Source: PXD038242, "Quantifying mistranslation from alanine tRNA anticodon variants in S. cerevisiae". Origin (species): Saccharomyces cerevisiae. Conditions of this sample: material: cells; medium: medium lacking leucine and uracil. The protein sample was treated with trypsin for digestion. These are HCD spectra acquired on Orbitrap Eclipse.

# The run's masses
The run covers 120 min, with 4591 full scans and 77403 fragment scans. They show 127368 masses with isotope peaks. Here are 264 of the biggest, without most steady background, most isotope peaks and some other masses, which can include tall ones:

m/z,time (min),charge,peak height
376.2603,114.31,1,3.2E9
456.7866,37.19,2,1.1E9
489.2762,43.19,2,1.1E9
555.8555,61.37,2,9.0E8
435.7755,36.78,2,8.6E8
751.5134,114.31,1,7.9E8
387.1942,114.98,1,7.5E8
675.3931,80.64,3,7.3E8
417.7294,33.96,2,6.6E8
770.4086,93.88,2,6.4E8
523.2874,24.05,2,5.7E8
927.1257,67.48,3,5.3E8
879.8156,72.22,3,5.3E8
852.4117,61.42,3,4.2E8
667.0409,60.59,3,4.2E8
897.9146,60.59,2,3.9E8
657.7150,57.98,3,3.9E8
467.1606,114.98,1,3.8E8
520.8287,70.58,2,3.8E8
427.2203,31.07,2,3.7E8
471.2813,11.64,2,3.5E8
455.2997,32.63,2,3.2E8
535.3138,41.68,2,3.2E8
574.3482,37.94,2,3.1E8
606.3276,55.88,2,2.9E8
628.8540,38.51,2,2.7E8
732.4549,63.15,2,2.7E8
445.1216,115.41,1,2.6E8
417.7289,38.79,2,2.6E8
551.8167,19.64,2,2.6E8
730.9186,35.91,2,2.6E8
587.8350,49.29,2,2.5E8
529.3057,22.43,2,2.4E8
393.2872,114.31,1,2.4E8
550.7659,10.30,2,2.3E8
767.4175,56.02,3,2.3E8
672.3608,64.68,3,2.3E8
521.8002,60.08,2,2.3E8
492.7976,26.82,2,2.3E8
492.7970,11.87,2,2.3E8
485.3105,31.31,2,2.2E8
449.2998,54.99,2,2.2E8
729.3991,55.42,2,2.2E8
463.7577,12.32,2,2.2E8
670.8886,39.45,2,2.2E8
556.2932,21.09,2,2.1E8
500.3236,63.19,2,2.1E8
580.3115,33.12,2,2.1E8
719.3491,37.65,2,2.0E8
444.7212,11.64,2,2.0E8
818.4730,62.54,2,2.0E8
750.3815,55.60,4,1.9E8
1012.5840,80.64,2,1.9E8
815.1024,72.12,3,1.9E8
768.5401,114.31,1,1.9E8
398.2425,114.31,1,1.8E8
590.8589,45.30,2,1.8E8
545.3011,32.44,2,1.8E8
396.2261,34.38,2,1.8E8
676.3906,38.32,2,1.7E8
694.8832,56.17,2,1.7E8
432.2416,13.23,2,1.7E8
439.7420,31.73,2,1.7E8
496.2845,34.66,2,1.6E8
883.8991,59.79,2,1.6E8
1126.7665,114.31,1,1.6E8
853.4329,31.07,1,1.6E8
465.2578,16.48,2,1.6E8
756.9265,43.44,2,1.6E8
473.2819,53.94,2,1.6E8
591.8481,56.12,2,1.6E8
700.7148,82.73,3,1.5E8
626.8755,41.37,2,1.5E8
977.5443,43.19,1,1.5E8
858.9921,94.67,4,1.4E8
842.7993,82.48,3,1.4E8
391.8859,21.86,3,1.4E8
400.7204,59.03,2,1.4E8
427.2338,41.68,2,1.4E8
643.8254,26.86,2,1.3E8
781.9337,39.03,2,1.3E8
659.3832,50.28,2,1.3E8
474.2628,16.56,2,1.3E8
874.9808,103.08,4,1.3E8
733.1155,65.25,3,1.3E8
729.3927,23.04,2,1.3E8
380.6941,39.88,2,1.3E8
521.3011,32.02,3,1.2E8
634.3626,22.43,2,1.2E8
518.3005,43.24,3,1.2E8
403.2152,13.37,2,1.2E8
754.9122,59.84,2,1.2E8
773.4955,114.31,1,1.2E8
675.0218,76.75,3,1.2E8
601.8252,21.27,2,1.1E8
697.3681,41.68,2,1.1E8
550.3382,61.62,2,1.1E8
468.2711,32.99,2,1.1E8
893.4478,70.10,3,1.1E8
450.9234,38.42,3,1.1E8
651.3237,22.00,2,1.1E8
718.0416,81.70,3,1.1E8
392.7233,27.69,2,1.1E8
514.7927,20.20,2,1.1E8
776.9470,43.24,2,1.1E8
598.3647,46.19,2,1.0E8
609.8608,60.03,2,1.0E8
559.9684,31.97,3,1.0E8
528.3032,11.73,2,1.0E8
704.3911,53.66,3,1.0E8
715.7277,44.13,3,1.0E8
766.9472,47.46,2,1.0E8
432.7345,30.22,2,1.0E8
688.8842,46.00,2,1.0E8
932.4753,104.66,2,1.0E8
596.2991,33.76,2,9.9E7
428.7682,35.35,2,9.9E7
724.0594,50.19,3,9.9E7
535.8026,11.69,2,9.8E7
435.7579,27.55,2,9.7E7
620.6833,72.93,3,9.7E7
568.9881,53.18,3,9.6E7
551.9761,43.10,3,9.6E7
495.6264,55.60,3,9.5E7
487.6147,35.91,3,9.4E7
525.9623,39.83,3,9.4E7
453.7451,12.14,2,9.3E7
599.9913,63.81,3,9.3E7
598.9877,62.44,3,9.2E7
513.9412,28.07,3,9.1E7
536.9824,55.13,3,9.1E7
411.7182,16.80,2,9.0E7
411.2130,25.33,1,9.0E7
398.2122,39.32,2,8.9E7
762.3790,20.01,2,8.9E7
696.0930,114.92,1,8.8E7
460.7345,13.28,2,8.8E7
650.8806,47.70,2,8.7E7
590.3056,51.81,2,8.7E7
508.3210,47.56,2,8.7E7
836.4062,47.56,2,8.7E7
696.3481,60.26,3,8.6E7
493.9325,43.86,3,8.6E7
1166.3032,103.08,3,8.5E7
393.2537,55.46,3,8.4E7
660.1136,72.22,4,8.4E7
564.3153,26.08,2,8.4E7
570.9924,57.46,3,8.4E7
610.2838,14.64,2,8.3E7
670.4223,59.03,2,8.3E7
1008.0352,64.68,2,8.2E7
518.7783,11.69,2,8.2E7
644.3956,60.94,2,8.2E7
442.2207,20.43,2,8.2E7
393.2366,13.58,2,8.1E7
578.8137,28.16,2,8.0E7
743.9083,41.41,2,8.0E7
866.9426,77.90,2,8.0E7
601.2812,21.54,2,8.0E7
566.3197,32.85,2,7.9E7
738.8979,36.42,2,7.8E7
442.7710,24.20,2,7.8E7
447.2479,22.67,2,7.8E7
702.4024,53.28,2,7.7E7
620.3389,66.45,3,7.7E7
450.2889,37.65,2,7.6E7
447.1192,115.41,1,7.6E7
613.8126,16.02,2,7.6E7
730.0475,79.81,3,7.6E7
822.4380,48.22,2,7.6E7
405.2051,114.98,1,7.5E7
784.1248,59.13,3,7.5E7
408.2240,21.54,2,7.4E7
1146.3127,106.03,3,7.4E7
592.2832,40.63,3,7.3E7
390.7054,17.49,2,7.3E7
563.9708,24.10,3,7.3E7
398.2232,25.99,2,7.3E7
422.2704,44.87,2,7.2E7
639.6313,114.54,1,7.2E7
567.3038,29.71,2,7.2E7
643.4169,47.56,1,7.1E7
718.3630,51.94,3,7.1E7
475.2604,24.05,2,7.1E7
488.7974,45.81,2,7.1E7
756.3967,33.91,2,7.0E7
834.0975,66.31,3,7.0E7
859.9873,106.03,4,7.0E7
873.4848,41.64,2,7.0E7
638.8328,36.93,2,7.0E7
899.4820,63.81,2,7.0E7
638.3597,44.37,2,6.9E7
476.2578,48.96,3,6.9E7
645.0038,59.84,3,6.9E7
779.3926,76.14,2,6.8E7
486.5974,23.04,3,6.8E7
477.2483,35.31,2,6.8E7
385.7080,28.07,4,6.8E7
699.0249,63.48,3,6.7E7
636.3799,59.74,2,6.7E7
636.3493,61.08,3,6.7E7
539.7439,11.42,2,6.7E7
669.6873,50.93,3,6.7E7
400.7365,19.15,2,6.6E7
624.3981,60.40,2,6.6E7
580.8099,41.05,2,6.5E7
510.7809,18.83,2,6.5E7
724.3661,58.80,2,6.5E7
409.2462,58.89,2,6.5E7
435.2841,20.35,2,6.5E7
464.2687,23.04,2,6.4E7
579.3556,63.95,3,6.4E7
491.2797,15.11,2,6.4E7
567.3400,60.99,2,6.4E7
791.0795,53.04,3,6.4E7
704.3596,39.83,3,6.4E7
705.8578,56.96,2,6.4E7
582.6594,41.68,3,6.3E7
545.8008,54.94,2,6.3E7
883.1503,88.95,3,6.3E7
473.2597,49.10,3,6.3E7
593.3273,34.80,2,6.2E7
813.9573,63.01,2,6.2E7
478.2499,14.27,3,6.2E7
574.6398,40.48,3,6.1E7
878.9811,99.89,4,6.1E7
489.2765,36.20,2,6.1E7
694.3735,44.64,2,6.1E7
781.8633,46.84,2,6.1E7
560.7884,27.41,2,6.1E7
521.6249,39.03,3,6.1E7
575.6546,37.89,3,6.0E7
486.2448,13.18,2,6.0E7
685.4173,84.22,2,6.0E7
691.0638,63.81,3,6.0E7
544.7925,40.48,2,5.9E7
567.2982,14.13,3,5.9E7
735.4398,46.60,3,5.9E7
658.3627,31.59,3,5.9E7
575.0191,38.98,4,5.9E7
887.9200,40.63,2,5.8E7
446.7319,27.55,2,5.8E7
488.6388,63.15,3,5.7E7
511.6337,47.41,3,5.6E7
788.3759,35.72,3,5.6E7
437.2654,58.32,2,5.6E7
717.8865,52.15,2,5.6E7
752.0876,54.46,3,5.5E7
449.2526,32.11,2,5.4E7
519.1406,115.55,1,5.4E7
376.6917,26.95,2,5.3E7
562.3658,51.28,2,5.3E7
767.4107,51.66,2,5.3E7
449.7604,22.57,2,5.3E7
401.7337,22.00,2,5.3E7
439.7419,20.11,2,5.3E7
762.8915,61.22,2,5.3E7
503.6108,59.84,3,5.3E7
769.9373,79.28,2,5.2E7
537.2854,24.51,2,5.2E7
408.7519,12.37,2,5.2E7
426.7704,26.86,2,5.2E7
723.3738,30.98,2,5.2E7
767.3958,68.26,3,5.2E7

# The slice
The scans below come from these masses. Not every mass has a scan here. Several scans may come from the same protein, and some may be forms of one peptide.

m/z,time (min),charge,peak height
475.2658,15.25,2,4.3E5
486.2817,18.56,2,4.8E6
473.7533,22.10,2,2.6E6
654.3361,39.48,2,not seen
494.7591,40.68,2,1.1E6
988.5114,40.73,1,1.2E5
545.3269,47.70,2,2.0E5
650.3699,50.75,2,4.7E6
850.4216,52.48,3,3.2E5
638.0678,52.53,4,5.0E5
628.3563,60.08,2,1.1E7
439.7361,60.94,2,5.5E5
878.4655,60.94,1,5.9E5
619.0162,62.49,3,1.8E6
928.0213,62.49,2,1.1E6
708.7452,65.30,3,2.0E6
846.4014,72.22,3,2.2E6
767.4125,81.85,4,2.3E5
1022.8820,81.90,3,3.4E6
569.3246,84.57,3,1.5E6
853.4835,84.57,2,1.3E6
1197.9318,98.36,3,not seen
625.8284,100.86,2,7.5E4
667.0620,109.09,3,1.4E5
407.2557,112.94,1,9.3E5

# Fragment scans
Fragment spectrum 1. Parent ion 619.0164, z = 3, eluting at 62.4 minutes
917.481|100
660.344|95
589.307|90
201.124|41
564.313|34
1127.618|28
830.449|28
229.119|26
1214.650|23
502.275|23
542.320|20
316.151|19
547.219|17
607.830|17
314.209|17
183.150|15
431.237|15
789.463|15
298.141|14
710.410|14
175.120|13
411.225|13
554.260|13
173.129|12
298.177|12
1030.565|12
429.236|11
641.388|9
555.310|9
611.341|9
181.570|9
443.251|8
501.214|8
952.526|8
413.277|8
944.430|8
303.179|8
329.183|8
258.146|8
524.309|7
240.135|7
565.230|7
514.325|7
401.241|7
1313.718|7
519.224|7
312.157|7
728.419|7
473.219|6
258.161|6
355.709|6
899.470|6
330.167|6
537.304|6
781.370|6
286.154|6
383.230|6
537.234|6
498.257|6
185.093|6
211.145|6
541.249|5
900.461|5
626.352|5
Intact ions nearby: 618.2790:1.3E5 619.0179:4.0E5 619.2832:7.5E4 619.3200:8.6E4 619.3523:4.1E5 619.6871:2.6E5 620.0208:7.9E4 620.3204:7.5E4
Fragment annotation:
y1: 175.120
y2: 303.179
y3: 431.237
y4: 502.275
y5: 589.307
y6: 660.344
y7: 830.449
y8: 917.481
y9: 1030.565
y10: 1127.618
y10^2: 564.313
y11: 1214.650
y11^2: 607.830
y12: 1313.718
b2: 229.119
b3: 316.151
b4: 429.236
b5: 542.320
b6: 641.388
b7: 728.419
y2-NH3: 286.154
y8-H2O: 899.470
y8-NH3: 900.461
y10-H2O^2: 555.310
b3-H2O: 298.141
b4-H2O: 411.225
b5-H2O: 524.309
b7-H2O: 710.410
a2: 201.124
a4: 401.241
a5: 514.325
int(PI-CO): 183.150
int(SP): 185.093
int(PI): 211.145
int(SK(+42.01)-H2O): 240.135
int(SK(+42.01)): 258.146
int(SPI): 298.177
int(ESL-H2O): 312.157
int(SLL): 314.209
int(SK(+42.01)A): 329.183
int(ESL): 330.167
int(SLLV): 413.277
int(ESLL): 443.251
int(PISK(+42.01)AS): 626.352
Likeliest peptide: VESLLVSPISK(+42.01)ASAQQR - 0.99
Protein: Pre-mRNA-splicing factor ATP-dependent RNA helicase PRP43 (PRP43, P53131)

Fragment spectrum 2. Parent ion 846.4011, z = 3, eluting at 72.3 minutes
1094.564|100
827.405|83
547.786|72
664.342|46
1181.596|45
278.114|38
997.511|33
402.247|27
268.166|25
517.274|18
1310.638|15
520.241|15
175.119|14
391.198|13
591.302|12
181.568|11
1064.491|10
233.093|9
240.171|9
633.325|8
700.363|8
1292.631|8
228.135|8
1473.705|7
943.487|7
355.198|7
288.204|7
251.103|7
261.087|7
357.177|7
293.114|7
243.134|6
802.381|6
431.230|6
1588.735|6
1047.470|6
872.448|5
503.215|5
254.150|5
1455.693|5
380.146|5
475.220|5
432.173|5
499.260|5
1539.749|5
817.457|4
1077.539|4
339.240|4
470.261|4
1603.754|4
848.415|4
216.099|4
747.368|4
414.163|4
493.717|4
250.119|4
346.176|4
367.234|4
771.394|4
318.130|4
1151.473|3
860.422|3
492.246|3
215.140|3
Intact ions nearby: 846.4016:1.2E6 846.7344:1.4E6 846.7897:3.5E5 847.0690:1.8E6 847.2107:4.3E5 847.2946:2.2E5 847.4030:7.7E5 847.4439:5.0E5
Fragment annotation:
y1: 175.119
y2: 288.204
y3: 402.247
y4: 517.274
y5: 664.342
y6: 827.405
y7: 997.511
y7^2: 499.260
y8: 1094.564
y8^2: 547.786
y9: 1181.596
y9^2: 591.302
y10: 1310.638
y11: 1473.705
y12: 1588.735
b2: 278.114
b3: 391.198
b4: 520.241
b5: 633.325
b6: 747.368
b7: 848.415
b9: 1064.491
y8-NH3: 1077.539
y10-H2O: 1292.631
y11-H2O: 1455.693
b2-NH3: 261.087
b4-NH3: 503.215
b9-NH3: 1047.470
a2: 250.119
a4: 492.246
int(LE-CO): 215.140
int(NT): 216.099
int(NL): 228.135
int(PK(+42.01)-CO): 240.171
int(LE): 243.134
int(PK(+42.01)): 268.166
int(YE): 293.114
int(TTD): 318.130
int(SPK(+42.01)): 355.198
int(NLE): 357.177
int(TDY): 380.146
int(PK(+42.01)Y): 431.230
int(NTTD): 432.173
int(NLEL): 470.261
Likeliest peptide: YNLELNTTDYESPK(+42.01)YFDNIR - 0.99
Protein: Pre-mRNA-splicing factor ATP-dependent RNA helicase PRP43 (PRP43, P53131)

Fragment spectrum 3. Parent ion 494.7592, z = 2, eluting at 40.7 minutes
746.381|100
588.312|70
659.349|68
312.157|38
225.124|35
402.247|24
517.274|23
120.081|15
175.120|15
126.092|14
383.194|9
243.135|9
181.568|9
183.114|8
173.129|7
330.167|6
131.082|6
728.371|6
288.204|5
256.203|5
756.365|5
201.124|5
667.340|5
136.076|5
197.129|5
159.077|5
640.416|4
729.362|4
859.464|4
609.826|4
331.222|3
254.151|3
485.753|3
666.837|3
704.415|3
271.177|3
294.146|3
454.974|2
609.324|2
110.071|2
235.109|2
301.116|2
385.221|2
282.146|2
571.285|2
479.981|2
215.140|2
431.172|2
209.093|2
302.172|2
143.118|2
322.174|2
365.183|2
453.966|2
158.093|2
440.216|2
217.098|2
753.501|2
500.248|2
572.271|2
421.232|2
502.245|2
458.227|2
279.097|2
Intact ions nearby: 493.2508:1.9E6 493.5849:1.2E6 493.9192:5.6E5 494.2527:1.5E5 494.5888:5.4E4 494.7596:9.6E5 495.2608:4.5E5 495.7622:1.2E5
Fragment annotation:
y1: 175.120
y2: 288.204
y3: 402.247
y4: 517.274
y5: 588.312
y6: 659.349
y7: 746.381
y8: 859.464
b2: 243.135
b3: 330.167
y1-NH3: 158.093
y2-NH3: 271.177
y3-NH3: 385.221
y4-NH3: 500.248
y5-NH3: 571.285
y7-H2O: 728.371
y7-NH3: 729.362
y7-NH3^2: 365.183
y8-H2O^2: 421.232
b2-H2O: 225.124
b3-H2O: 312.157
b4-H2O: 383.194
a2: 215.140
a3: 302.172
p-H2O^2: 485.753
int(SA-CO): 131.082
int(SA): 159.077
int(LS-CO): 173.129
int(LS-H2O): 183.114
int(LS): 201.124
int(ADN): 301.116
Likeliest peptide: (+42.01)-SLSAADNIR - 0.90
Protein: Pre-mRNA-splicing factor ATP-dependent RNA helicase PRP43 (PRP43, P53131)

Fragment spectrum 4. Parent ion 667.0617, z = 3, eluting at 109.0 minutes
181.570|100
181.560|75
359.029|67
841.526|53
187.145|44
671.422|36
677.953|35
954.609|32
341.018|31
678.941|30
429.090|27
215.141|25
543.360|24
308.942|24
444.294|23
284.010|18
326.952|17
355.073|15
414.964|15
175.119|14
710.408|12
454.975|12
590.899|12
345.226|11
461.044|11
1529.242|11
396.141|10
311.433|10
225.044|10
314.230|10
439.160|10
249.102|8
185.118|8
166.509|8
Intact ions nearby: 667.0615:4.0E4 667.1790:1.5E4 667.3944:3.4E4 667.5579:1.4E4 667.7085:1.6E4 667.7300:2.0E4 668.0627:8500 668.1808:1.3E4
Fragment annotation:
y1: 175.119
y2: 345.226
y3: 444.294
y4: 543.360
y5: 671.422
y6: 841.526
y7: 954.609
b2: 215.141
b7-H2O: 710.408
a2: 187.145
Likeliest peptide: TLATDILM(+15.99)GLLK(+42.01)QVVK(+42.01)R - 0.90
Protein: Pre-mRNA-splicing factor ATP-dependent RNA helicase PRP43 (PRP43, P53131)

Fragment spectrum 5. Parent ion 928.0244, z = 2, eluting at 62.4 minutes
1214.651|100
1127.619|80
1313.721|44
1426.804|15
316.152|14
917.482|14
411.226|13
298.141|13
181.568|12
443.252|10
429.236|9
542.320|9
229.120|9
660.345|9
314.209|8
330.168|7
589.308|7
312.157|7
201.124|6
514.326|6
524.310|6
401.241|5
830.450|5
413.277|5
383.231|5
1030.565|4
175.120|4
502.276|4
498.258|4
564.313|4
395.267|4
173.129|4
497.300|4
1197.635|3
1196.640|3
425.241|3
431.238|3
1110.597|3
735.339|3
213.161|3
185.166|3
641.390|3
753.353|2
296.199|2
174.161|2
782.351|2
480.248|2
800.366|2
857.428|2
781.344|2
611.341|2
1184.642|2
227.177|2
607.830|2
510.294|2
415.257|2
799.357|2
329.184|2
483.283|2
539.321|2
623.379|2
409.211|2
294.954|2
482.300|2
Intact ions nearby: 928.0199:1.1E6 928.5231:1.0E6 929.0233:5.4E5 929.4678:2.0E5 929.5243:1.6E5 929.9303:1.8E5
The same neutral mass as scan 1, at another charge and at about the same time. Recurring here: scan 1's y7, y8, y9, y10, y10^2, y11, y11^2 and y12.
Fragment annotation:
y1: 175.120
y3: 431.238
y4: 502.276
y5: 589.308
y6: 660.345
y7: 830.450
y8: 917.482
y9: 1030.565
y10: 1127.619
y10^2: 564.313
y11: 1214.651
y11^2: 607.830
y12: 1313.721
y13: 1426.804
b2: 229.120
b3: 316.152
b4: 429.236
b5: 542.320
b6: 641.390
y10-NH3: 1110.597
y11-H2O: 1196.640
y11-NH3: 1197.635
b3-H2O: 298.141
b4-H2O: 411.226
b5-H2O: 524.310
b6-H2O: 623.379
a2: 201.124
a4: 401.241
a5: 514.326
int(LV-CO): 185.166
int(LV): 213.161
int(LL): 227.177
int(SLL-H2O): 296.199
int(ESL-H2O): 312.157
int(SLL): 314.209
int(SK(+42.01)A): 329.184
int(ESL): 330.168
int(SLLV): 413.277
int(ESLL): 443.252
int(PISK(+42.01)A): 539.321
Likeliest peptide: VESLLVSPISK(+42.01)ASAQQR - 0.99
Protein: Pre-mRNA-splicing factor ATP-dependent RNA helicase PRP43 (PRP43, P53131)

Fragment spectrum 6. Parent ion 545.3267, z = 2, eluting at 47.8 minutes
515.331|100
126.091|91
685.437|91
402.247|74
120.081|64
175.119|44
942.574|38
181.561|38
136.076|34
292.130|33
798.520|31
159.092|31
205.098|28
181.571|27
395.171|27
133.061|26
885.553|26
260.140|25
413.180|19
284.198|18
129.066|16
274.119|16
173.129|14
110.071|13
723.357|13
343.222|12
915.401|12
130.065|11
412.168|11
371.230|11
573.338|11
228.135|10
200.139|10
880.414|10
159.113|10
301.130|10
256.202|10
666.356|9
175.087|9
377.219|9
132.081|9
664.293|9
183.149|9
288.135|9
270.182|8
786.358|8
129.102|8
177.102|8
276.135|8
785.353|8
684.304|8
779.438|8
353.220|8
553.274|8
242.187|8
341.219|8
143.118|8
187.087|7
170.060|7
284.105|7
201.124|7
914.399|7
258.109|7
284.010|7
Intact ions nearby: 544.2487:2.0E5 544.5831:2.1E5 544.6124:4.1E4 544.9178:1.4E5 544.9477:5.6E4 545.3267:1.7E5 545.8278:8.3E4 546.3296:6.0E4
Fragment annotation:
y1: 175.119
y3: 402.247
y4: 515.331
y5: 685.437
y5^2: 343.222
y6: 798.520
y7: 885.553
y8: 942.574
b2: 205.098
b3: 292.130
b2-H2O: 187.087
b3-H2O: 274.119
a2: 177.102
int(SL-CO): 173.129
int(GK(+42.01)-CO): 200.139
int(SL): 201.124
int(GK(+42.01)): 228.135
int(LK(+42.01)-CO): 256.202
int(LK(+42.01)): 284.198
int(K(+42.01)LG): 341.219
int(SLK(+42.01)-H2O): 353.220
int(SLK(+42.01)): 371.230
imm(F): 120.081
imm(K(ac)-NH3): 126.091
imm(K(ac)): 143.118
Likeliest peptide: FGSLK(+42.01)LGK(+42.01)R - 0.90
Protein: Centromere DNA-binding protein complex CBF3 subunit A (CBF2, P32504)

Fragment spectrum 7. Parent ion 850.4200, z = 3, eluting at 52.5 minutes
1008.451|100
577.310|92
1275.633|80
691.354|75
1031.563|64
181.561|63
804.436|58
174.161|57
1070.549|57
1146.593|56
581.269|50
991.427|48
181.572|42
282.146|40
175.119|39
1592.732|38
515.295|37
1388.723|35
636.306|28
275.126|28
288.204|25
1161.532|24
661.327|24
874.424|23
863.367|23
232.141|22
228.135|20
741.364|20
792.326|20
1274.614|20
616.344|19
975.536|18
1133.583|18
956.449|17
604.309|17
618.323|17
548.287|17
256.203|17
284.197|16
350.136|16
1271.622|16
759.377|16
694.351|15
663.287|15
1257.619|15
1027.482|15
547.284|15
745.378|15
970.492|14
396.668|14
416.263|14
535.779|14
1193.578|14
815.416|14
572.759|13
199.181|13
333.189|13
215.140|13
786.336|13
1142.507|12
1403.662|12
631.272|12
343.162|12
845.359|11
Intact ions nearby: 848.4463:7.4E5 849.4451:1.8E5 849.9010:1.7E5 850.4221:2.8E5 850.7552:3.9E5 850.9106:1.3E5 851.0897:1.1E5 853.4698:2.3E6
Fragment annotation:
y1: 175.119
y2: 232.141
y3: 333.189
y5: 577.310
y6: 691.354
y7: 804.436
y9: 1031.563
y10: 1146.593
y11: 1275.633
y12: 1388.723
b2: 275.126
b6: 663.287
b7: 792.326
b7^2: 396.668
b8: 863.367
b9: 991.427
b10: 1161.532
b10^2: 581.269
b11: 1274.614
b12: 1403.662
y11-H2O: 1257.619
b8-H2O: 845.359
b10-NH3^2: 572.759
int(GK(+42.01)): 228.135
int(K(+42.01)L-CO): 256.203
int(K(+42.01)L): 284.197
int(DGK(+42.01)): 343.162
Likeliest peptide: HHTSAEEAQK(+42.01)LEDGK(+42.01)INPFTGR - 0.90
Protein: Pre-mRNA-splicing factor ATP-dependent RNA helicase PRP43 (PRP43, P53131)

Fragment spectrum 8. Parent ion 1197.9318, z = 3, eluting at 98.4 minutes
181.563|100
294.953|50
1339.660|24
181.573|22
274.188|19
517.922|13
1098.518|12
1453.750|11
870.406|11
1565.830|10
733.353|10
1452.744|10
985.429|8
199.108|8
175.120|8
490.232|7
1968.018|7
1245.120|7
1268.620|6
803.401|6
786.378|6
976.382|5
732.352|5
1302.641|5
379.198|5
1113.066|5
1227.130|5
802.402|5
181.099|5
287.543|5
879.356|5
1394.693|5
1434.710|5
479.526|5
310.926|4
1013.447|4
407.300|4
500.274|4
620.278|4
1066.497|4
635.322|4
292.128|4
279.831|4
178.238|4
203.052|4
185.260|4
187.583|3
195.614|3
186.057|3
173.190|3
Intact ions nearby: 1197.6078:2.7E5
Fragment annotation:
y1: 175.120
y2: 274.188
y6: 733.353
y7: 870.406
y8: 985.429
y9: 1098.518
y10: 1268.620
y11: 1339.660
y12: 1452.744
y13: 1565.830
y17: 1968.018
y20^2: 1113.066
y22^2: 1245.120
y23^2: 1302.641
y25^2: 1394.693
b7: 803.401
y12-H2O: 1434.710
b7-NH3: 786.378
int(PTYQ): 490.232
y12 13C: 1453.750
Likeliest peptide: LAPTYQELADTYAN(+0.98)ATSDVLIAK(+42.01)LDHTENDVR selected as M+1 - 0.90
Protein: Protein disulfide-isomerase (PDI1, P17967)

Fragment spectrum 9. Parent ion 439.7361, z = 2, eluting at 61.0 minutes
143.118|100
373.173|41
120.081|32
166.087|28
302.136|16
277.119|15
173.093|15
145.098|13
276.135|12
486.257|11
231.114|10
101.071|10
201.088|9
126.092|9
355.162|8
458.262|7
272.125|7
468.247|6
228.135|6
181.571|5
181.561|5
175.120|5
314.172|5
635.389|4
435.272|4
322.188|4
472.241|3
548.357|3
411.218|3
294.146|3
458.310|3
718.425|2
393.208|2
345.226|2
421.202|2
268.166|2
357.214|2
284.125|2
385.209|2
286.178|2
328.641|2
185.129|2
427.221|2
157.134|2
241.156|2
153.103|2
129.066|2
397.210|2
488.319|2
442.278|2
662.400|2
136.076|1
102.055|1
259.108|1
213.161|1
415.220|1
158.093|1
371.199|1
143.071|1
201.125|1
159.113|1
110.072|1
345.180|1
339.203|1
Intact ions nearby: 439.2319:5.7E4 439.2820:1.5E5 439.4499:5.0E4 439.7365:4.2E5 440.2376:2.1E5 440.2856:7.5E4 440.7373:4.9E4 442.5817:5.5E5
Fragment annotation:
y1: 166.087
y2: 294.146
b2: 173.093
b3: 302.136
b4: 373.173
b5: 486.257
y2-H2O: 276.135
y2-NH3: 277.119
b3-H2O: 284.125
b4-H2O: 355.162
b5-H2O: 468.247
a2: 145.098
a4: 345.180
a5: 458.262
int(AI-CO): 157.134
int(AI): 185.129
int(AE): 201.088
int(IV): 213.161
int(VQ): 228.135
int(AEA): 272.125
int(EAI): 314.172
int(AEAI): 385.209
imm(Q): 101.071
imm(E): 102.055
imm(F): 120.081
Likeliest peptide: TAEAIVQF - 0.99
Protein: Protein disulfide-isomerase (PDI1, P17967)

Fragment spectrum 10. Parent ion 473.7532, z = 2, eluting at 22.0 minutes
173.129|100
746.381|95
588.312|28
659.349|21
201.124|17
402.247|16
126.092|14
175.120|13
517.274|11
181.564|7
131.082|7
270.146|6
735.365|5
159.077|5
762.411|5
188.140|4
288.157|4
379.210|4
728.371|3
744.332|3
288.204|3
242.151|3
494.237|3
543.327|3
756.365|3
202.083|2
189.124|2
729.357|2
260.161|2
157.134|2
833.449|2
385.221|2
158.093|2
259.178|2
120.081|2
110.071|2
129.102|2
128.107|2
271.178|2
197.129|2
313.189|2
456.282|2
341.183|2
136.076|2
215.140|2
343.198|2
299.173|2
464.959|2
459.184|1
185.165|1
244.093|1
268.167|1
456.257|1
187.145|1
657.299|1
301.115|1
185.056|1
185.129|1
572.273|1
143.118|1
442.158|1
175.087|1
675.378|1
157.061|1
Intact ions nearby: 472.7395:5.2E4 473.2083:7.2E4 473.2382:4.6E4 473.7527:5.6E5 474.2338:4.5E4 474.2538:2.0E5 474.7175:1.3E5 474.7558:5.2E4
Compared with scan 3, this peptide measures about 42.01 Da lighter. Shared peaks include that scan's y1, y2, y3, y4, y5, y6 and y7. Shifted by that mass: scan 3's b2 to 201.124, b3 to 288.157.
Fragment annotation:
y1: 175.120
y2: 288.204
y3: 402.247
y4: 517.274
y5: 588.312
y6: 659.349
y7: 746.381
b2: 201.124
b3: 288.157
y1-NH3: 158.093
y2-NH3: 271.178
y3-NH3: 385.221
y7-H2O: 728.371
y7-NH3: 729.357
b3-H2O: 270.146
b4-H2O: 341.183
a2: 173.129
a3: 260.161
int(SA-CO): 131.082
int(SA): 159.077
int(ADN): 301.115
int(LSAA): 343.198
Likeliest peptide: SLSAADNIR - 0.99
Protein: Pre-mRNA-splicing factor ATP-dependent RNA helicase PRP43 (PRP43, P53131)

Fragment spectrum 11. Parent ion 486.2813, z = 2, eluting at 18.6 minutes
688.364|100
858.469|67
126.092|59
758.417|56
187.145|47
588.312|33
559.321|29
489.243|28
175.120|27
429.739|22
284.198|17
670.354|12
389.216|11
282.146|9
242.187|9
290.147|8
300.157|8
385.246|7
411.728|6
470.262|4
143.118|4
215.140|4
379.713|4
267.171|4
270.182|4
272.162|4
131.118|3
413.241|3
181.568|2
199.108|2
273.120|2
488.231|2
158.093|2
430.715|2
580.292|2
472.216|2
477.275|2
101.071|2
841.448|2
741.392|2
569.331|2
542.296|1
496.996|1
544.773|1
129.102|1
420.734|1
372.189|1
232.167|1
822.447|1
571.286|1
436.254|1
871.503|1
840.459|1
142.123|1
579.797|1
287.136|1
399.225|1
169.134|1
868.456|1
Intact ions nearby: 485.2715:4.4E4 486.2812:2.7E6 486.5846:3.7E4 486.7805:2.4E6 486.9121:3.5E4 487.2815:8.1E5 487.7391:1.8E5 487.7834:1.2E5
Fragment annotation:
y1: 175.120
y2: 290.147
y3: 389.216
y4: 559.321
y5: 688.364
y6: 858.469
y6^2: 429.739
b2: 284.198
b3: 413.241
b6^2: 399.225
y1-NH3: 158.093
y2-NH3: 273.120
y3-NH3: 372.189
y4-NH3: 542.296
y5-H2O: 670.354
y6-H2O: 840.459
y6-NH3: 841.448
y6-H2O^2: 420.734
b2-NH3: 267.171
a3: 385.246
p-H2O^2: 477.275
int(K(+42.01)V-CO): 242.187
int(K(+42.01)V): 270.182
int(K(+42.01)E-CO): 272.162
int(K(+42.01)E-H2O): 282.146
int(K(+42.01)E): 300.157
int(K(+42.01)EK(+42.01)): 470.262
int(K(+42.01)EK(+42.01)V): 569.331
imm(K(ac)-NH3): 126.092
imm(K(ac)): 143.118
Likeliest peptide: IK(+42.01)EK(+42.01)VDR - 0.90
Protein: Pre-mRNA-splicing factor ATP-dependent RNA helicase PRP43 (PRP43, P53131)

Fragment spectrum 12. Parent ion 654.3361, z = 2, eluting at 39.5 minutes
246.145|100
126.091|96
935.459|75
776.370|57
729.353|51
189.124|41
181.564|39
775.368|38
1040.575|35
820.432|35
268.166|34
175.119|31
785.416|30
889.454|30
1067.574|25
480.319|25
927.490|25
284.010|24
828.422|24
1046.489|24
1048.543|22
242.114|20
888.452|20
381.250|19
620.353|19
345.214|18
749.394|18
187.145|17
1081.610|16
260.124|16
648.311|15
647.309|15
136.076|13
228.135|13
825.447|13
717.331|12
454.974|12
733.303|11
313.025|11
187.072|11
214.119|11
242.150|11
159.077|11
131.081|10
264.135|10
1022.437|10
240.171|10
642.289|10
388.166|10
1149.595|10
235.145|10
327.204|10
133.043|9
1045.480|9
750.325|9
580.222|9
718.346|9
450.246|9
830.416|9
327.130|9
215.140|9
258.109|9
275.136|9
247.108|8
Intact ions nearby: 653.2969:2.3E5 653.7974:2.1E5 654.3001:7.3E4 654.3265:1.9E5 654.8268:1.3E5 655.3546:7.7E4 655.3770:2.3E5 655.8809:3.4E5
Fragment annotation:
y1: 175.119
y3: 450.246
y4: 620.353
y5: 749.394
y6: 820.432
y7: 935.459
y8: 1048.543
y9: 1149.595
b2: 159.077
b3: 260.124
b3-H2O: 242.114
a2: 131.081
imm(K(ac)-NH3): 126.091
Likeliest peptide: SATLDAEK(+42.01)FQR - 0.99
Protein: Pre-mRNA-splicing factor ATP-dependent RNA helicase PRP43 (PRP43, P53131)

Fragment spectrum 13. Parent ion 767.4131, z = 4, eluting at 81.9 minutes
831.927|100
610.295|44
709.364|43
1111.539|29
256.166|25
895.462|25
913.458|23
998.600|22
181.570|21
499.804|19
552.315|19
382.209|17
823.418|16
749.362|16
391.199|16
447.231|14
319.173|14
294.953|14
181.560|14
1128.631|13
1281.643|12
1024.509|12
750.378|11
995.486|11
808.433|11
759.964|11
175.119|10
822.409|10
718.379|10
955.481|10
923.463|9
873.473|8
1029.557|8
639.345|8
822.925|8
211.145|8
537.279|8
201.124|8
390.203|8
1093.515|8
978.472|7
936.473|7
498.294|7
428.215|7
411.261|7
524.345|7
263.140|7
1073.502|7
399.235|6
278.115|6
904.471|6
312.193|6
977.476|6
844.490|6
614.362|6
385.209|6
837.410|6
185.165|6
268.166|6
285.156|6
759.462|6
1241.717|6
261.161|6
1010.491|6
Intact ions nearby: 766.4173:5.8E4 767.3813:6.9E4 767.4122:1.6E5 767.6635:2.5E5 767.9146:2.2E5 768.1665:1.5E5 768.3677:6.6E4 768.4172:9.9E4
Fragment annotation:
y1: 175.119
y3: 319.173
y4: 447.231
y5: 610.295
y6: 709.364
y7: 808.433
y8: 895.462
y9: 1024.509
y10: 1111.539
y11: 1281.643
y15^2: 831.927
y16^2: 913.458
b3: 256.166
b5: 498.294
b7: 718.379
b10: 1029.557
b11: 1128.631
b12: 1241.717
y15-H2O^2: 822.925
y15-NH3^2: 823.418
int(VY): 263.140
int(GGK(+42.01)): 285.156
int(PTI): 312.193
int(PGGK(+42.01)): 382.209
int(VYQ): 391.199
int(PTIV): 411.261
int(PTIVL): 524.345
int(PGGK(+42.01)K(+42.01)): 552.315
int(PGGK(+42.01)K(+42.01)S): 639.345
Likeliest peptide: GVVIEGYPTIVLYPGGK(+42.01)K(+42.01)SESVVYQGSR - 0.90
Protein: Protein disulfide-isomerase (PDI1, P17967)

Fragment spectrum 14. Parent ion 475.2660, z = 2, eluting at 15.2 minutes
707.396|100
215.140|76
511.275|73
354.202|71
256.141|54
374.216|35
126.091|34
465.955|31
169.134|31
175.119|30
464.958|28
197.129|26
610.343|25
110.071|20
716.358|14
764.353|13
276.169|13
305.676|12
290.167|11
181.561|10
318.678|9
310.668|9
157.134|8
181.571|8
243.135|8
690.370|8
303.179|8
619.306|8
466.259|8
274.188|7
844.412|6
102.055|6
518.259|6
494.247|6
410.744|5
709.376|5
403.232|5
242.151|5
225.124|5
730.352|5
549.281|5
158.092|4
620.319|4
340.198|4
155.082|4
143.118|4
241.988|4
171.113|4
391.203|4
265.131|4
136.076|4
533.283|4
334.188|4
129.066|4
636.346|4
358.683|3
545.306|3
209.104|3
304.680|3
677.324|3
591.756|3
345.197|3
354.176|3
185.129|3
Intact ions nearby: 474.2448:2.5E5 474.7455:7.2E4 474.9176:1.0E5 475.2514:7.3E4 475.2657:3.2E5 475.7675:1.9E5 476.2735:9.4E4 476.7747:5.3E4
Fragment annotation:
y1: 175.119
y2: 303.179
y3: 374.216
y4: 511.275
y4^2: 256.141
y5: 610.343
y5^2: 305.676
y6: 707.396
y6^2: 354.202
y7^2: 410.744
b2: 243.135
y1-NH3: 158.092
y4-NH3: 494.247
y6-NH3: 690.370
b2-H2O: 225.124
a1: 102.055
a2: 215.140
p-H2O^2: 466.259
int(PV-CO): 169.134
int(PV): 197.129
int(HA): 209.104
int(PVH): 334.188
int(PVHAQ): 533.283
imm(H): 110.071
Likeliest peptide: ELPVHAQR - 0.99
Protein: Pre-mRNA-splicing factor ATP-dependent RNA helicase PRP43 (PRP43, P53131)

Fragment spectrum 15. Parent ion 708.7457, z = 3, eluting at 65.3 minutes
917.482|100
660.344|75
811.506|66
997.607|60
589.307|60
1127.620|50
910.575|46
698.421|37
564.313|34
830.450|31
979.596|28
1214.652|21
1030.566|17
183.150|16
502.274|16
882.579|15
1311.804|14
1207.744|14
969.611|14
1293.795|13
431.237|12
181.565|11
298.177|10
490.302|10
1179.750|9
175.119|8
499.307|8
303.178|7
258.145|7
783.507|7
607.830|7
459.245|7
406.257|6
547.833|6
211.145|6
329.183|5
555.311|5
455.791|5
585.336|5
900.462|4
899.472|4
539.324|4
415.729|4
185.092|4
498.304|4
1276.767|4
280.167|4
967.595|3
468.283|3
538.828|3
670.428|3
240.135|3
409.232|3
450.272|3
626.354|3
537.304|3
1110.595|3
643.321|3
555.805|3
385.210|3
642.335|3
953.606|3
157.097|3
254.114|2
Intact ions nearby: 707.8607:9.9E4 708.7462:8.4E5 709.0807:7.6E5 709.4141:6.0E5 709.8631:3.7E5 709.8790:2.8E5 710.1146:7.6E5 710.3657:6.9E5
Against scan 5, the neutral mass is about 269.18 Da heavier. Shared peaks include scan 5's y6, y7, y8, y9, y10, y10^2, y11 and y11^2. Moved by the same mass: scan 5's b2 to 498.304 (b4 here), b3 to 585.336 (b5 here), b4 to 698.421 (b6 here), b5 to 811.506 (b7 here), b6 to 910.575 (b8 here).
Fragment annotation:
y1: 175.119
y2: 303.178
y3: 431.237
y4: 502.274
y5: 589.307
y6: 660.344
y7: 830.450
y7^2: 415.729
y8: 917.482
y8^2: 459.245
y9: 1030.566
y10: 1127.620
y10^2: 564.313
y11: 1214.652
y11^2: 607.830
b4: 498.304
b5: 585.336
b6: 698.421
b7: 811.506
b7^2: 406.257
b8: 910.575
b8^2: 455.791
b9: 997.607
b9^2: 499.307
b10^2: 547.833
b11: 1207.744
y6-H2O: 642.335
y6-NH3: 643.321
y8-H2O: 899.472
y8-NH3: 900.462
y10-NH3: 1110.595
y10-H2O^2: 555.311
y10-NH3^2: 555.805
b9-H2O: 979.596
b9-H2O^2: 490.302
b10-H2O^2: 538.828
b10-NH3^2: 539.324
b12-H2O: 1276.767
a6: 670.428
a7: 783.507
a8: 882.579
a9: 969.611
a11: 1179.750
int(SP-CO): 157.097
int(PI-CO): 183.150
int(SP): 185.092
int(PI): 211.145
int(SK(+42.01)-H2O): 240.135
int(SK(+42.01)): 258.145
int(SPI-H2O): 280.167
int(SPI): 298.177
int(SK(+42.01)A): 329.183
int(SPIS): 385.210
int(PISK(+42.01)): 468.283
int(PISK(+42.01)AS): 626.354
Likeliest peptide: IRVESLLVSPISK(+42.01)ASAQQR - 0.99
Protein: Pre-mRNA-splicing factor ATP-dependent RNA helicase PRP43 (PRP43, P53131)

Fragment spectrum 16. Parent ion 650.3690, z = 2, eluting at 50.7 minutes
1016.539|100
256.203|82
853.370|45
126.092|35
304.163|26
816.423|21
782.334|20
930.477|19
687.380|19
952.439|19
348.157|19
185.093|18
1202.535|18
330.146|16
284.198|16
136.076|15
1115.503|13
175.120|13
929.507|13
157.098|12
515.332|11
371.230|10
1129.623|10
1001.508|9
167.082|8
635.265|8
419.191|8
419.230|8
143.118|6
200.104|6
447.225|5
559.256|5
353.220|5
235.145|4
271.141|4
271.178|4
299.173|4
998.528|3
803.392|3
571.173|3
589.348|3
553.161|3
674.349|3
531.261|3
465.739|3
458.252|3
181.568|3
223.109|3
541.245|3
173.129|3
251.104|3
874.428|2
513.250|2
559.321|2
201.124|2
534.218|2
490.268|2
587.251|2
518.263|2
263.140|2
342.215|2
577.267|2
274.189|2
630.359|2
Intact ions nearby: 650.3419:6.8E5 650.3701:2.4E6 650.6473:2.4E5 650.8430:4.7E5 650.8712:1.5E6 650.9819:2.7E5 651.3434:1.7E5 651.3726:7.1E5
Fragment annotation:
y1: 175.120
y2: 274.189
y4: 515.332
y5: 630.359
y6: 687.380
y7: 816.423
y8: 929.507
y9: 1016.539
y10: 1129.623
b2: 284.198
b3: 371.230
y9-H2O: 998.528
b3-H2O: 353.220
a1: 143.118
a2: 256.203
int(IS-CO): 173.129
int(IS): 201.124
imm(K(ac)-NH3): 126.092
Likeliest peptide: K(+42.01)ISLEGDQLVR - 0.99
Protein: Pre-mRNA-splicing factor ATP-dependent RNA helicase PRP43 (PRP43, P53131)

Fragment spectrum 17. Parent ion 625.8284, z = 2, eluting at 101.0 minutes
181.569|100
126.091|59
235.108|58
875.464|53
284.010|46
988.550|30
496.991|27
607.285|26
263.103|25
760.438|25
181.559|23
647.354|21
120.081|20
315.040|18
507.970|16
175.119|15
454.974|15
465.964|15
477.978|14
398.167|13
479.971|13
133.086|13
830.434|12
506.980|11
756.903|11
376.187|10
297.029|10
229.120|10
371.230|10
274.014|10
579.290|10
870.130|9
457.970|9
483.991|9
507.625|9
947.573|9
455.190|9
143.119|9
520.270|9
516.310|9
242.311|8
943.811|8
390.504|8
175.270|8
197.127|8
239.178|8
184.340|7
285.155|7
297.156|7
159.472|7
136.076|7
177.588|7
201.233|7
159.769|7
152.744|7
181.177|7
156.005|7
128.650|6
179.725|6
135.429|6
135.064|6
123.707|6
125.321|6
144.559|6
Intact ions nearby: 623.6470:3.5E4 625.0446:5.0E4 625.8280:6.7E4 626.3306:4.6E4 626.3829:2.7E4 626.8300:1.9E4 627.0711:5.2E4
Fragment annotation:
y1: 175.119
y4: 516.310
y5: 647.354
y6: 760.438
y7: 875.464
y8: 988.550
b2: 263.103
b3: 376.187
a2: 235.108
imm(F): 120.081
Likeliest peptide: DFLDLMEVLR - 0.99
Protein: Centromere DNA-binding protein complex CBF3 subunit A (CBF2, P32504)

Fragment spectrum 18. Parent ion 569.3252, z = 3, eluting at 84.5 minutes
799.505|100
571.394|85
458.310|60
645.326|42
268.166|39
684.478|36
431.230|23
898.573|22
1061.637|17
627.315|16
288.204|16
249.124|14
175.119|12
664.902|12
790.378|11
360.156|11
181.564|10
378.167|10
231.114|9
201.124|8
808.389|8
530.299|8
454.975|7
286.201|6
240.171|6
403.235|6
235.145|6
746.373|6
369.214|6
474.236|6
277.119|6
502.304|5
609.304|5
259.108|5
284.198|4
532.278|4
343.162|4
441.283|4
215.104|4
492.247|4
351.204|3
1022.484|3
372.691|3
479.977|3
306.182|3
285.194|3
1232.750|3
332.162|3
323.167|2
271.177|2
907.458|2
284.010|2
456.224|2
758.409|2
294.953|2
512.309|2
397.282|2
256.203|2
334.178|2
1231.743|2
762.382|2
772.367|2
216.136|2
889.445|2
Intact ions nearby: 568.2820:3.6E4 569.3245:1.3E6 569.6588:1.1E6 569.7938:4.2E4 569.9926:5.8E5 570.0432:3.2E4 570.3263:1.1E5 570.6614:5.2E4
Fragment annotation:
y1: 175.119
y2: 288.204
y3: 458.310
y4: 571.394
y4^2: 286.201
y5: 684.478
y6: 799.505
y7: 898.573
y8: 1061.637
y9: 1231.743
y10^2: 664.902
b2: 277.119
b3: 378.167
b5: 645.326
b5^2: 323.167
b6: 808.389
b7: 907.458
b8: 1022.484
y2-NH3: 271.177
y3-NH3: 441.283
b2-H2O: 259.108
b3-H2O: 360.156
b5-H2O: 627.315
b6-H2O: 790.378
b7-H2O: 889.445
a2: 249.124
int(VD): 215.104
int(PK(+42.01)-CO): 240.171
int(LK(+42.01)-CO): 256.203
int(PK(+42.01)): 268.166
int(LK(+42.01)): 284.198
int(K(+42.01)Y-CO): 306.182
int(K(+42.01)Y): 334.178
int(TPK(+42.01)-H2O): 351.204
int(TPK(+42.01)): 369.214
int(ILK(+42.01)): 397.282
int(PK(+42.01)Y): 431.230
int(DILK(+42.01)): 512.309
int(PK(+42.01)YV): 530.299
int(TPK(+42.01)Y): 532.278
int(PK(+42.01)YVDI): 758.409
y9 13C: 1232.750
Likeliest peptide: EFTPK(+42.01)YVDILK(+42.01)IR - 0.90
Protein: Pre-mRNA-splicing factor ATP-dependent RNA helicase PRP43 (PRP43, P53131)

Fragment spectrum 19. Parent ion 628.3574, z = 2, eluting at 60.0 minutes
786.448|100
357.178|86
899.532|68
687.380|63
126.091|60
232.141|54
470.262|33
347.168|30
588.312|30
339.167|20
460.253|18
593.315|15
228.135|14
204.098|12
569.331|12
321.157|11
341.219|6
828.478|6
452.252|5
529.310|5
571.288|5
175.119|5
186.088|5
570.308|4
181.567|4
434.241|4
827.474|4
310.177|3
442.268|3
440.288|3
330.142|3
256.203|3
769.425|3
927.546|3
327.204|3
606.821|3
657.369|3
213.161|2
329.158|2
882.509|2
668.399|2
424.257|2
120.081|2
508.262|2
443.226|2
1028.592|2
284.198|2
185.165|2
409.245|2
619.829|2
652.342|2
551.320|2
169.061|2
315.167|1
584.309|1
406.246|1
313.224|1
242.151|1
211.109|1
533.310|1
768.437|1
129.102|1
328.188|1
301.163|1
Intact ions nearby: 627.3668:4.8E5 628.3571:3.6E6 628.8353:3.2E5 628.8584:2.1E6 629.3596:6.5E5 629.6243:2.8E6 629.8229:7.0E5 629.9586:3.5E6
Fragment annotation:
y6: 786.448
y7: 899.532
b2: 228.135
b3: 357.178
b4: 470.262
y6-NH3: 769.425
y7-NH3: 882.509
b2-NH3: 211.109
b3-H2O: 339.167
b4-H2O: 452.252
a4: 442.268
int(QG): 186.088
imm(K(ac)-NH3): 126.091
Likeliest peptide: LNELKQGK(+42.01)NK(+42.01) - 0.15; else LNELK(+42.01)QGK(+42.01)NK - 0.15; else LNELK(+42.01)QGKNK(+42.01) - 0.10
The site of the modification is ambiguous.
Protein: Pre-mRNA-splicing factor ATP-dependent RNA helicase PRP43 (PRP43, P53131), if the peptide is right

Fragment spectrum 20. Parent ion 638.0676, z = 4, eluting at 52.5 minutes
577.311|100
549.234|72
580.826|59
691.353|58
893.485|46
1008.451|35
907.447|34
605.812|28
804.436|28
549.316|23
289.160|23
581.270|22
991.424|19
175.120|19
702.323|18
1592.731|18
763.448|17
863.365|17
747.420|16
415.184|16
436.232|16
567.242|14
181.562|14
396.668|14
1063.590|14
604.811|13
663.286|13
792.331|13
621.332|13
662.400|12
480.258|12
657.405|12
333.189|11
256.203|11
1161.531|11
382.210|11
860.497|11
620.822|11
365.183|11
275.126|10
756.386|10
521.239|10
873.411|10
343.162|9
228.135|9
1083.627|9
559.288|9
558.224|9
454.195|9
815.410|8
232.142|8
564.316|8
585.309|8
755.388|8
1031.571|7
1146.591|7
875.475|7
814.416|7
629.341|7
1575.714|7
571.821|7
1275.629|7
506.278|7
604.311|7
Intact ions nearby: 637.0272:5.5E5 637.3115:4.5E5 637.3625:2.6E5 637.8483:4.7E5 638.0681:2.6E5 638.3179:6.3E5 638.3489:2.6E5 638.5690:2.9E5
Same neutral mass as scan 7, at another charge and at about the same time. The peaks in common include that scan's y2, y3, y5, y6, y7, y9, y10 and y11.
Fragment annotation:
y1: 175.120
y2: 232.142
y3: 333.189
y4: 480.258
y5: 577.311
y5^2: 289.160
y6: 691.353
y7: 804.436
y9: 1031.571
y10: 1146.591
y11: 1275.629
b2: 275.126
b6: 663.286
b7: 792.331
b7^2: 396.668
b8: 863.365
b9: 991.424
b10: 1161.531
b10^2: 581.270
b14: 1575.714
b15^2: 873.411
int(GK(+42.01)): 228.135
int(DGK(+42.01)): 343.162
int(LEDG): 415.184
Likeliest peptide: HHTSAEEAQK(+42.01)LEDGK(+42.01)INPFTGR - 0.90
Protein: Pre-mRNA-splicing factor ATP-dependent RNA helicase PRP43 (PRP43, P53131)

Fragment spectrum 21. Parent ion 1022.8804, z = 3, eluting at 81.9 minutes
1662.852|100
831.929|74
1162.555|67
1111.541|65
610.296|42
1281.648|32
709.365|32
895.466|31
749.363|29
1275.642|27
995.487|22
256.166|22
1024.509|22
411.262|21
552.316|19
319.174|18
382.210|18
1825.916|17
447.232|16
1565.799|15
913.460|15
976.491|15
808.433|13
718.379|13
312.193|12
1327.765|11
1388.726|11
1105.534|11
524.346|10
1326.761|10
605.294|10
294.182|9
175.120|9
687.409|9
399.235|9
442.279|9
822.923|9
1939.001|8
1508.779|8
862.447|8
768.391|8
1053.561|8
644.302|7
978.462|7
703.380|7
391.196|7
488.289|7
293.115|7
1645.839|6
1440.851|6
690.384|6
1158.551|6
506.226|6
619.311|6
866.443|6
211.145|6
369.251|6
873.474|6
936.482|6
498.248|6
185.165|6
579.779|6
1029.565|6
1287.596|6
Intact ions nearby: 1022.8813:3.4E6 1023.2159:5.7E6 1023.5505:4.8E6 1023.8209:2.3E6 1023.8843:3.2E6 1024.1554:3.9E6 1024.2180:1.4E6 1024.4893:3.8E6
Same neutral mass as scan 13, in a different charge state and at about the same time. Shared peaks include that scan's y6, y7, y8, y9, y10, y11, y15^2 and y16^2.
Fragment annotation:
y1: 175.120
y3: 319.174
y4: 447.232
y5: 610.296
y6: 709.365
y7: 808.433
y8: 895.466
y9: 1024.509
y10: 1111.541
y11: 1281.648
y13: 1508.779
y14: 1565.799
y15: 1662.852
y15^2: 831.929
y16: 1825.916
y16^2: 913.460
y17: 1939.001
b3: 256.166
b4: 369.251
b7: 718.379
b10: 1029.565
y15-H2O^2: 822.923
a7: 690.384
int(PTI-H2O): 294.182
int(PTI): 312.193
int(PGGK(+42.01)): 382.210
int(VYQ): 391.196
int(PTIV): 411.262
int(PTIVL): 524.346
int(PGGK(+42.01)K(+42.01)): 552.316
int(PTIVLY): 687.409
Likeliest peptide: GVVIEGYPTIVLYPGGK(+42.01)K(+42.01)SESVVYQGSR - 0.85
Protein: Protein disulfide-isomerase (PDI1, P17967)

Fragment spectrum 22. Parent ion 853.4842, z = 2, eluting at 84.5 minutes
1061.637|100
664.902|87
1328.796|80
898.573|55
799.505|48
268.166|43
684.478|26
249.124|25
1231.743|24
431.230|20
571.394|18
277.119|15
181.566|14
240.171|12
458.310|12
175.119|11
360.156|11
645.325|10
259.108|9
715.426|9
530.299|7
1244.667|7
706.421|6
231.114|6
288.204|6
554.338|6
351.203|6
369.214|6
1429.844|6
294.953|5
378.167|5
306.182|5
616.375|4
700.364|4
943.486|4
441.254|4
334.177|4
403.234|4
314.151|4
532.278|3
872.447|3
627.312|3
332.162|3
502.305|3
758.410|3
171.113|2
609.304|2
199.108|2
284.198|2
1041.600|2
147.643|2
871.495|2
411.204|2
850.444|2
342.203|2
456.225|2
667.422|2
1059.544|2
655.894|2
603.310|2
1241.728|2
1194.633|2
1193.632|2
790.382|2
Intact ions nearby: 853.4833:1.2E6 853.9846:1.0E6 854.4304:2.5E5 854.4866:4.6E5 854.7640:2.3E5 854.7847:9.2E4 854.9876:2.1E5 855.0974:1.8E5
Same neutral mass as scan 18, at another charge and at about the same time. Recurring here: scan 18's y3, y4, y5, y6, y7, y8, y9 and y10^2.
Fragment annotation:
y1: 175.119
y2: 288.204
y3: 458.310
y4: 571.394
y5: 684.478
y6: 799.505
y7: 898.573
y8: 1061.637
y9: 1231.743
y9^2: 616.375
y10: 1328.796
y10^2: 664.902
y11: 1429.844
y11^2: 715.426
b2: 277.119
b3: 378.167
b5: 645.325
y10-H2O^2: 655.894
y11-H2O^2: 706.421
b2-H2O: 259.108
b3-H2O: 360.156
b5-H2O: 627.312
b6-H2O: 790.382
a2: 249.124
int(TP-CO): 171.113
int(TP): 199.108
int(PK(+42.01)-CO): 240.171
int(PK(+42.01)): 268.166
int(LK(+42.01)): 284.198
int(K(+42.01)Y-CO): 306.182
int(K(+42.01)Y): 334.177
int(DIL): 342.203
int(TPK(+42.01)-H2O): 351.203
int(TPK(+42.01)): 369.214
int(PK(+42.01)Y): 431.230
int(PK(+42.01)YV): 530.299
int(TPK(+42.01)Y): 532.278
int(PK(+42.01)YVDI): 758.410
Likeliest peptide: EFTPK(+42.01)YVDILK(+42.01)IR - 0.90
Protein: Pre-mRNA-splicing factor ATP-dependent RNA helicase PRP43 (PRP43, P53131)

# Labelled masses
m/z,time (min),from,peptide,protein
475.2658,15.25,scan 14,ELPVHAQR,PRP43
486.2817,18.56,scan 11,IK(+42.01)EK(+42.01)VDR,PRP43
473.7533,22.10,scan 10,SLSAADNIR,PRP43
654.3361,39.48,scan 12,SATLDAEK(+42.01)FQR,PRP43
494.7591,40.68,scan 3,(+42.01)-SLSAADNIR,PRP43
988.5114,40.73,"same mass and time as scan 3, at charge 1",(+42.01)-SLSAADNIR,PRP43
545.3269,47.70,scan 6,FGSLK(+42.01)LGK(+42.01)R,CBF2
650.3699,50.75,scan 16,K(+42.01)ISLEGDQLVR,PRP43
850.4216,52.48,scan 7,HHTSAEEAQK(+42.01)LEDGK(+42.01)INPFTGR,PRP43
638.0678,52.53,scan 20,HHTSAEEAQK(+42.01)LEDGK(+42.01)INPFTGR,PRP43
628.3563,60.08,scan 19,LNELKQGK(+42.01)NK(+42.01) (only a guess),"PRP43, if the peptide is right"
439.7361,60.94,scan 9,TAEAIVQF,PDI1
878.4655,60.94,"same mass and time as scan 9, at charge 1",TAEAIVQF,PDI1
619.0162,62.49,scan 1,VESLLVSPISK(+42.01)ASAQQR,PRP43
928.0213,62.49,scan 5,VESLLVSPISK(+42.01)ASAQQR,PRP43
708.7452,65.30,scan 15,IRVESLLVSPISK(+42.01)ASAQQR,PRP43
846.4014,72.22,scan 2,YNLELNTTDYESPK(+42.01)YFDNIR,PRP43
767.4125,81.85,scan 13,GVVIEGYPTIVLYPGGK(+42.01)K(+42.01)SESVVYQGSR,PDI1
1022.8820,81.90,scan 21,GVVIEGYPTIVLYPGGK(+42.01)K(+42.01)SESVVYQGSR,PDI1
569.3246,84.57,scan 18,EFTPK(+42.01)YVDILK(+42.01)IR,PRP43
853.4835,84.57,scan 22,EFTPK(+42.01)YVDILK(+42.01)IR,PRP43
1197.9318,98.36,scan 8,LAPTYQELADTYAN(+0.98)ATSDVLIAK(+42.01)LDHTENDVR selected as M+1,PDI1
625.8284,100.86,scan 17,DFLDLMEVLR,CBF2
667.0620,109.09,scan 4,TLATDILM(+15.99)GLLK(+42.01)QVVK(+42.01)R,PRP43
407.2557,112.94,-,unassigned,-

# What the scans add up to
- Scans 1, 2, 3, 4, 5, 7, 10, 11, 12, 14, 15, 16, 18, 20 and 22: 11 peptides of Pre-mRNA-splicing factor ATP-dependent RNA helicase PRP43 (PRP43, P53131). These scans cover residues 56-90, 92-99, 221-237, 247-257, 322-332, 406-424, 612-620, 630-649 and 743-749 of its 767 residues. Scan 19 may belong here too.
- Scans 6 and 17: 2 peptides of Centromere DNA-binding protein complex CBF3 subunit A (CBF2, P32504). These scans cover residues 236-244 and 456-465 of its 956 residues.
- Scans 8, 9, 13 and 21: 3 peptides of Protein disulfide-isomerase (PDI1, P17967). These scans cover residues 127-134 and 412-471 of its 522 residues.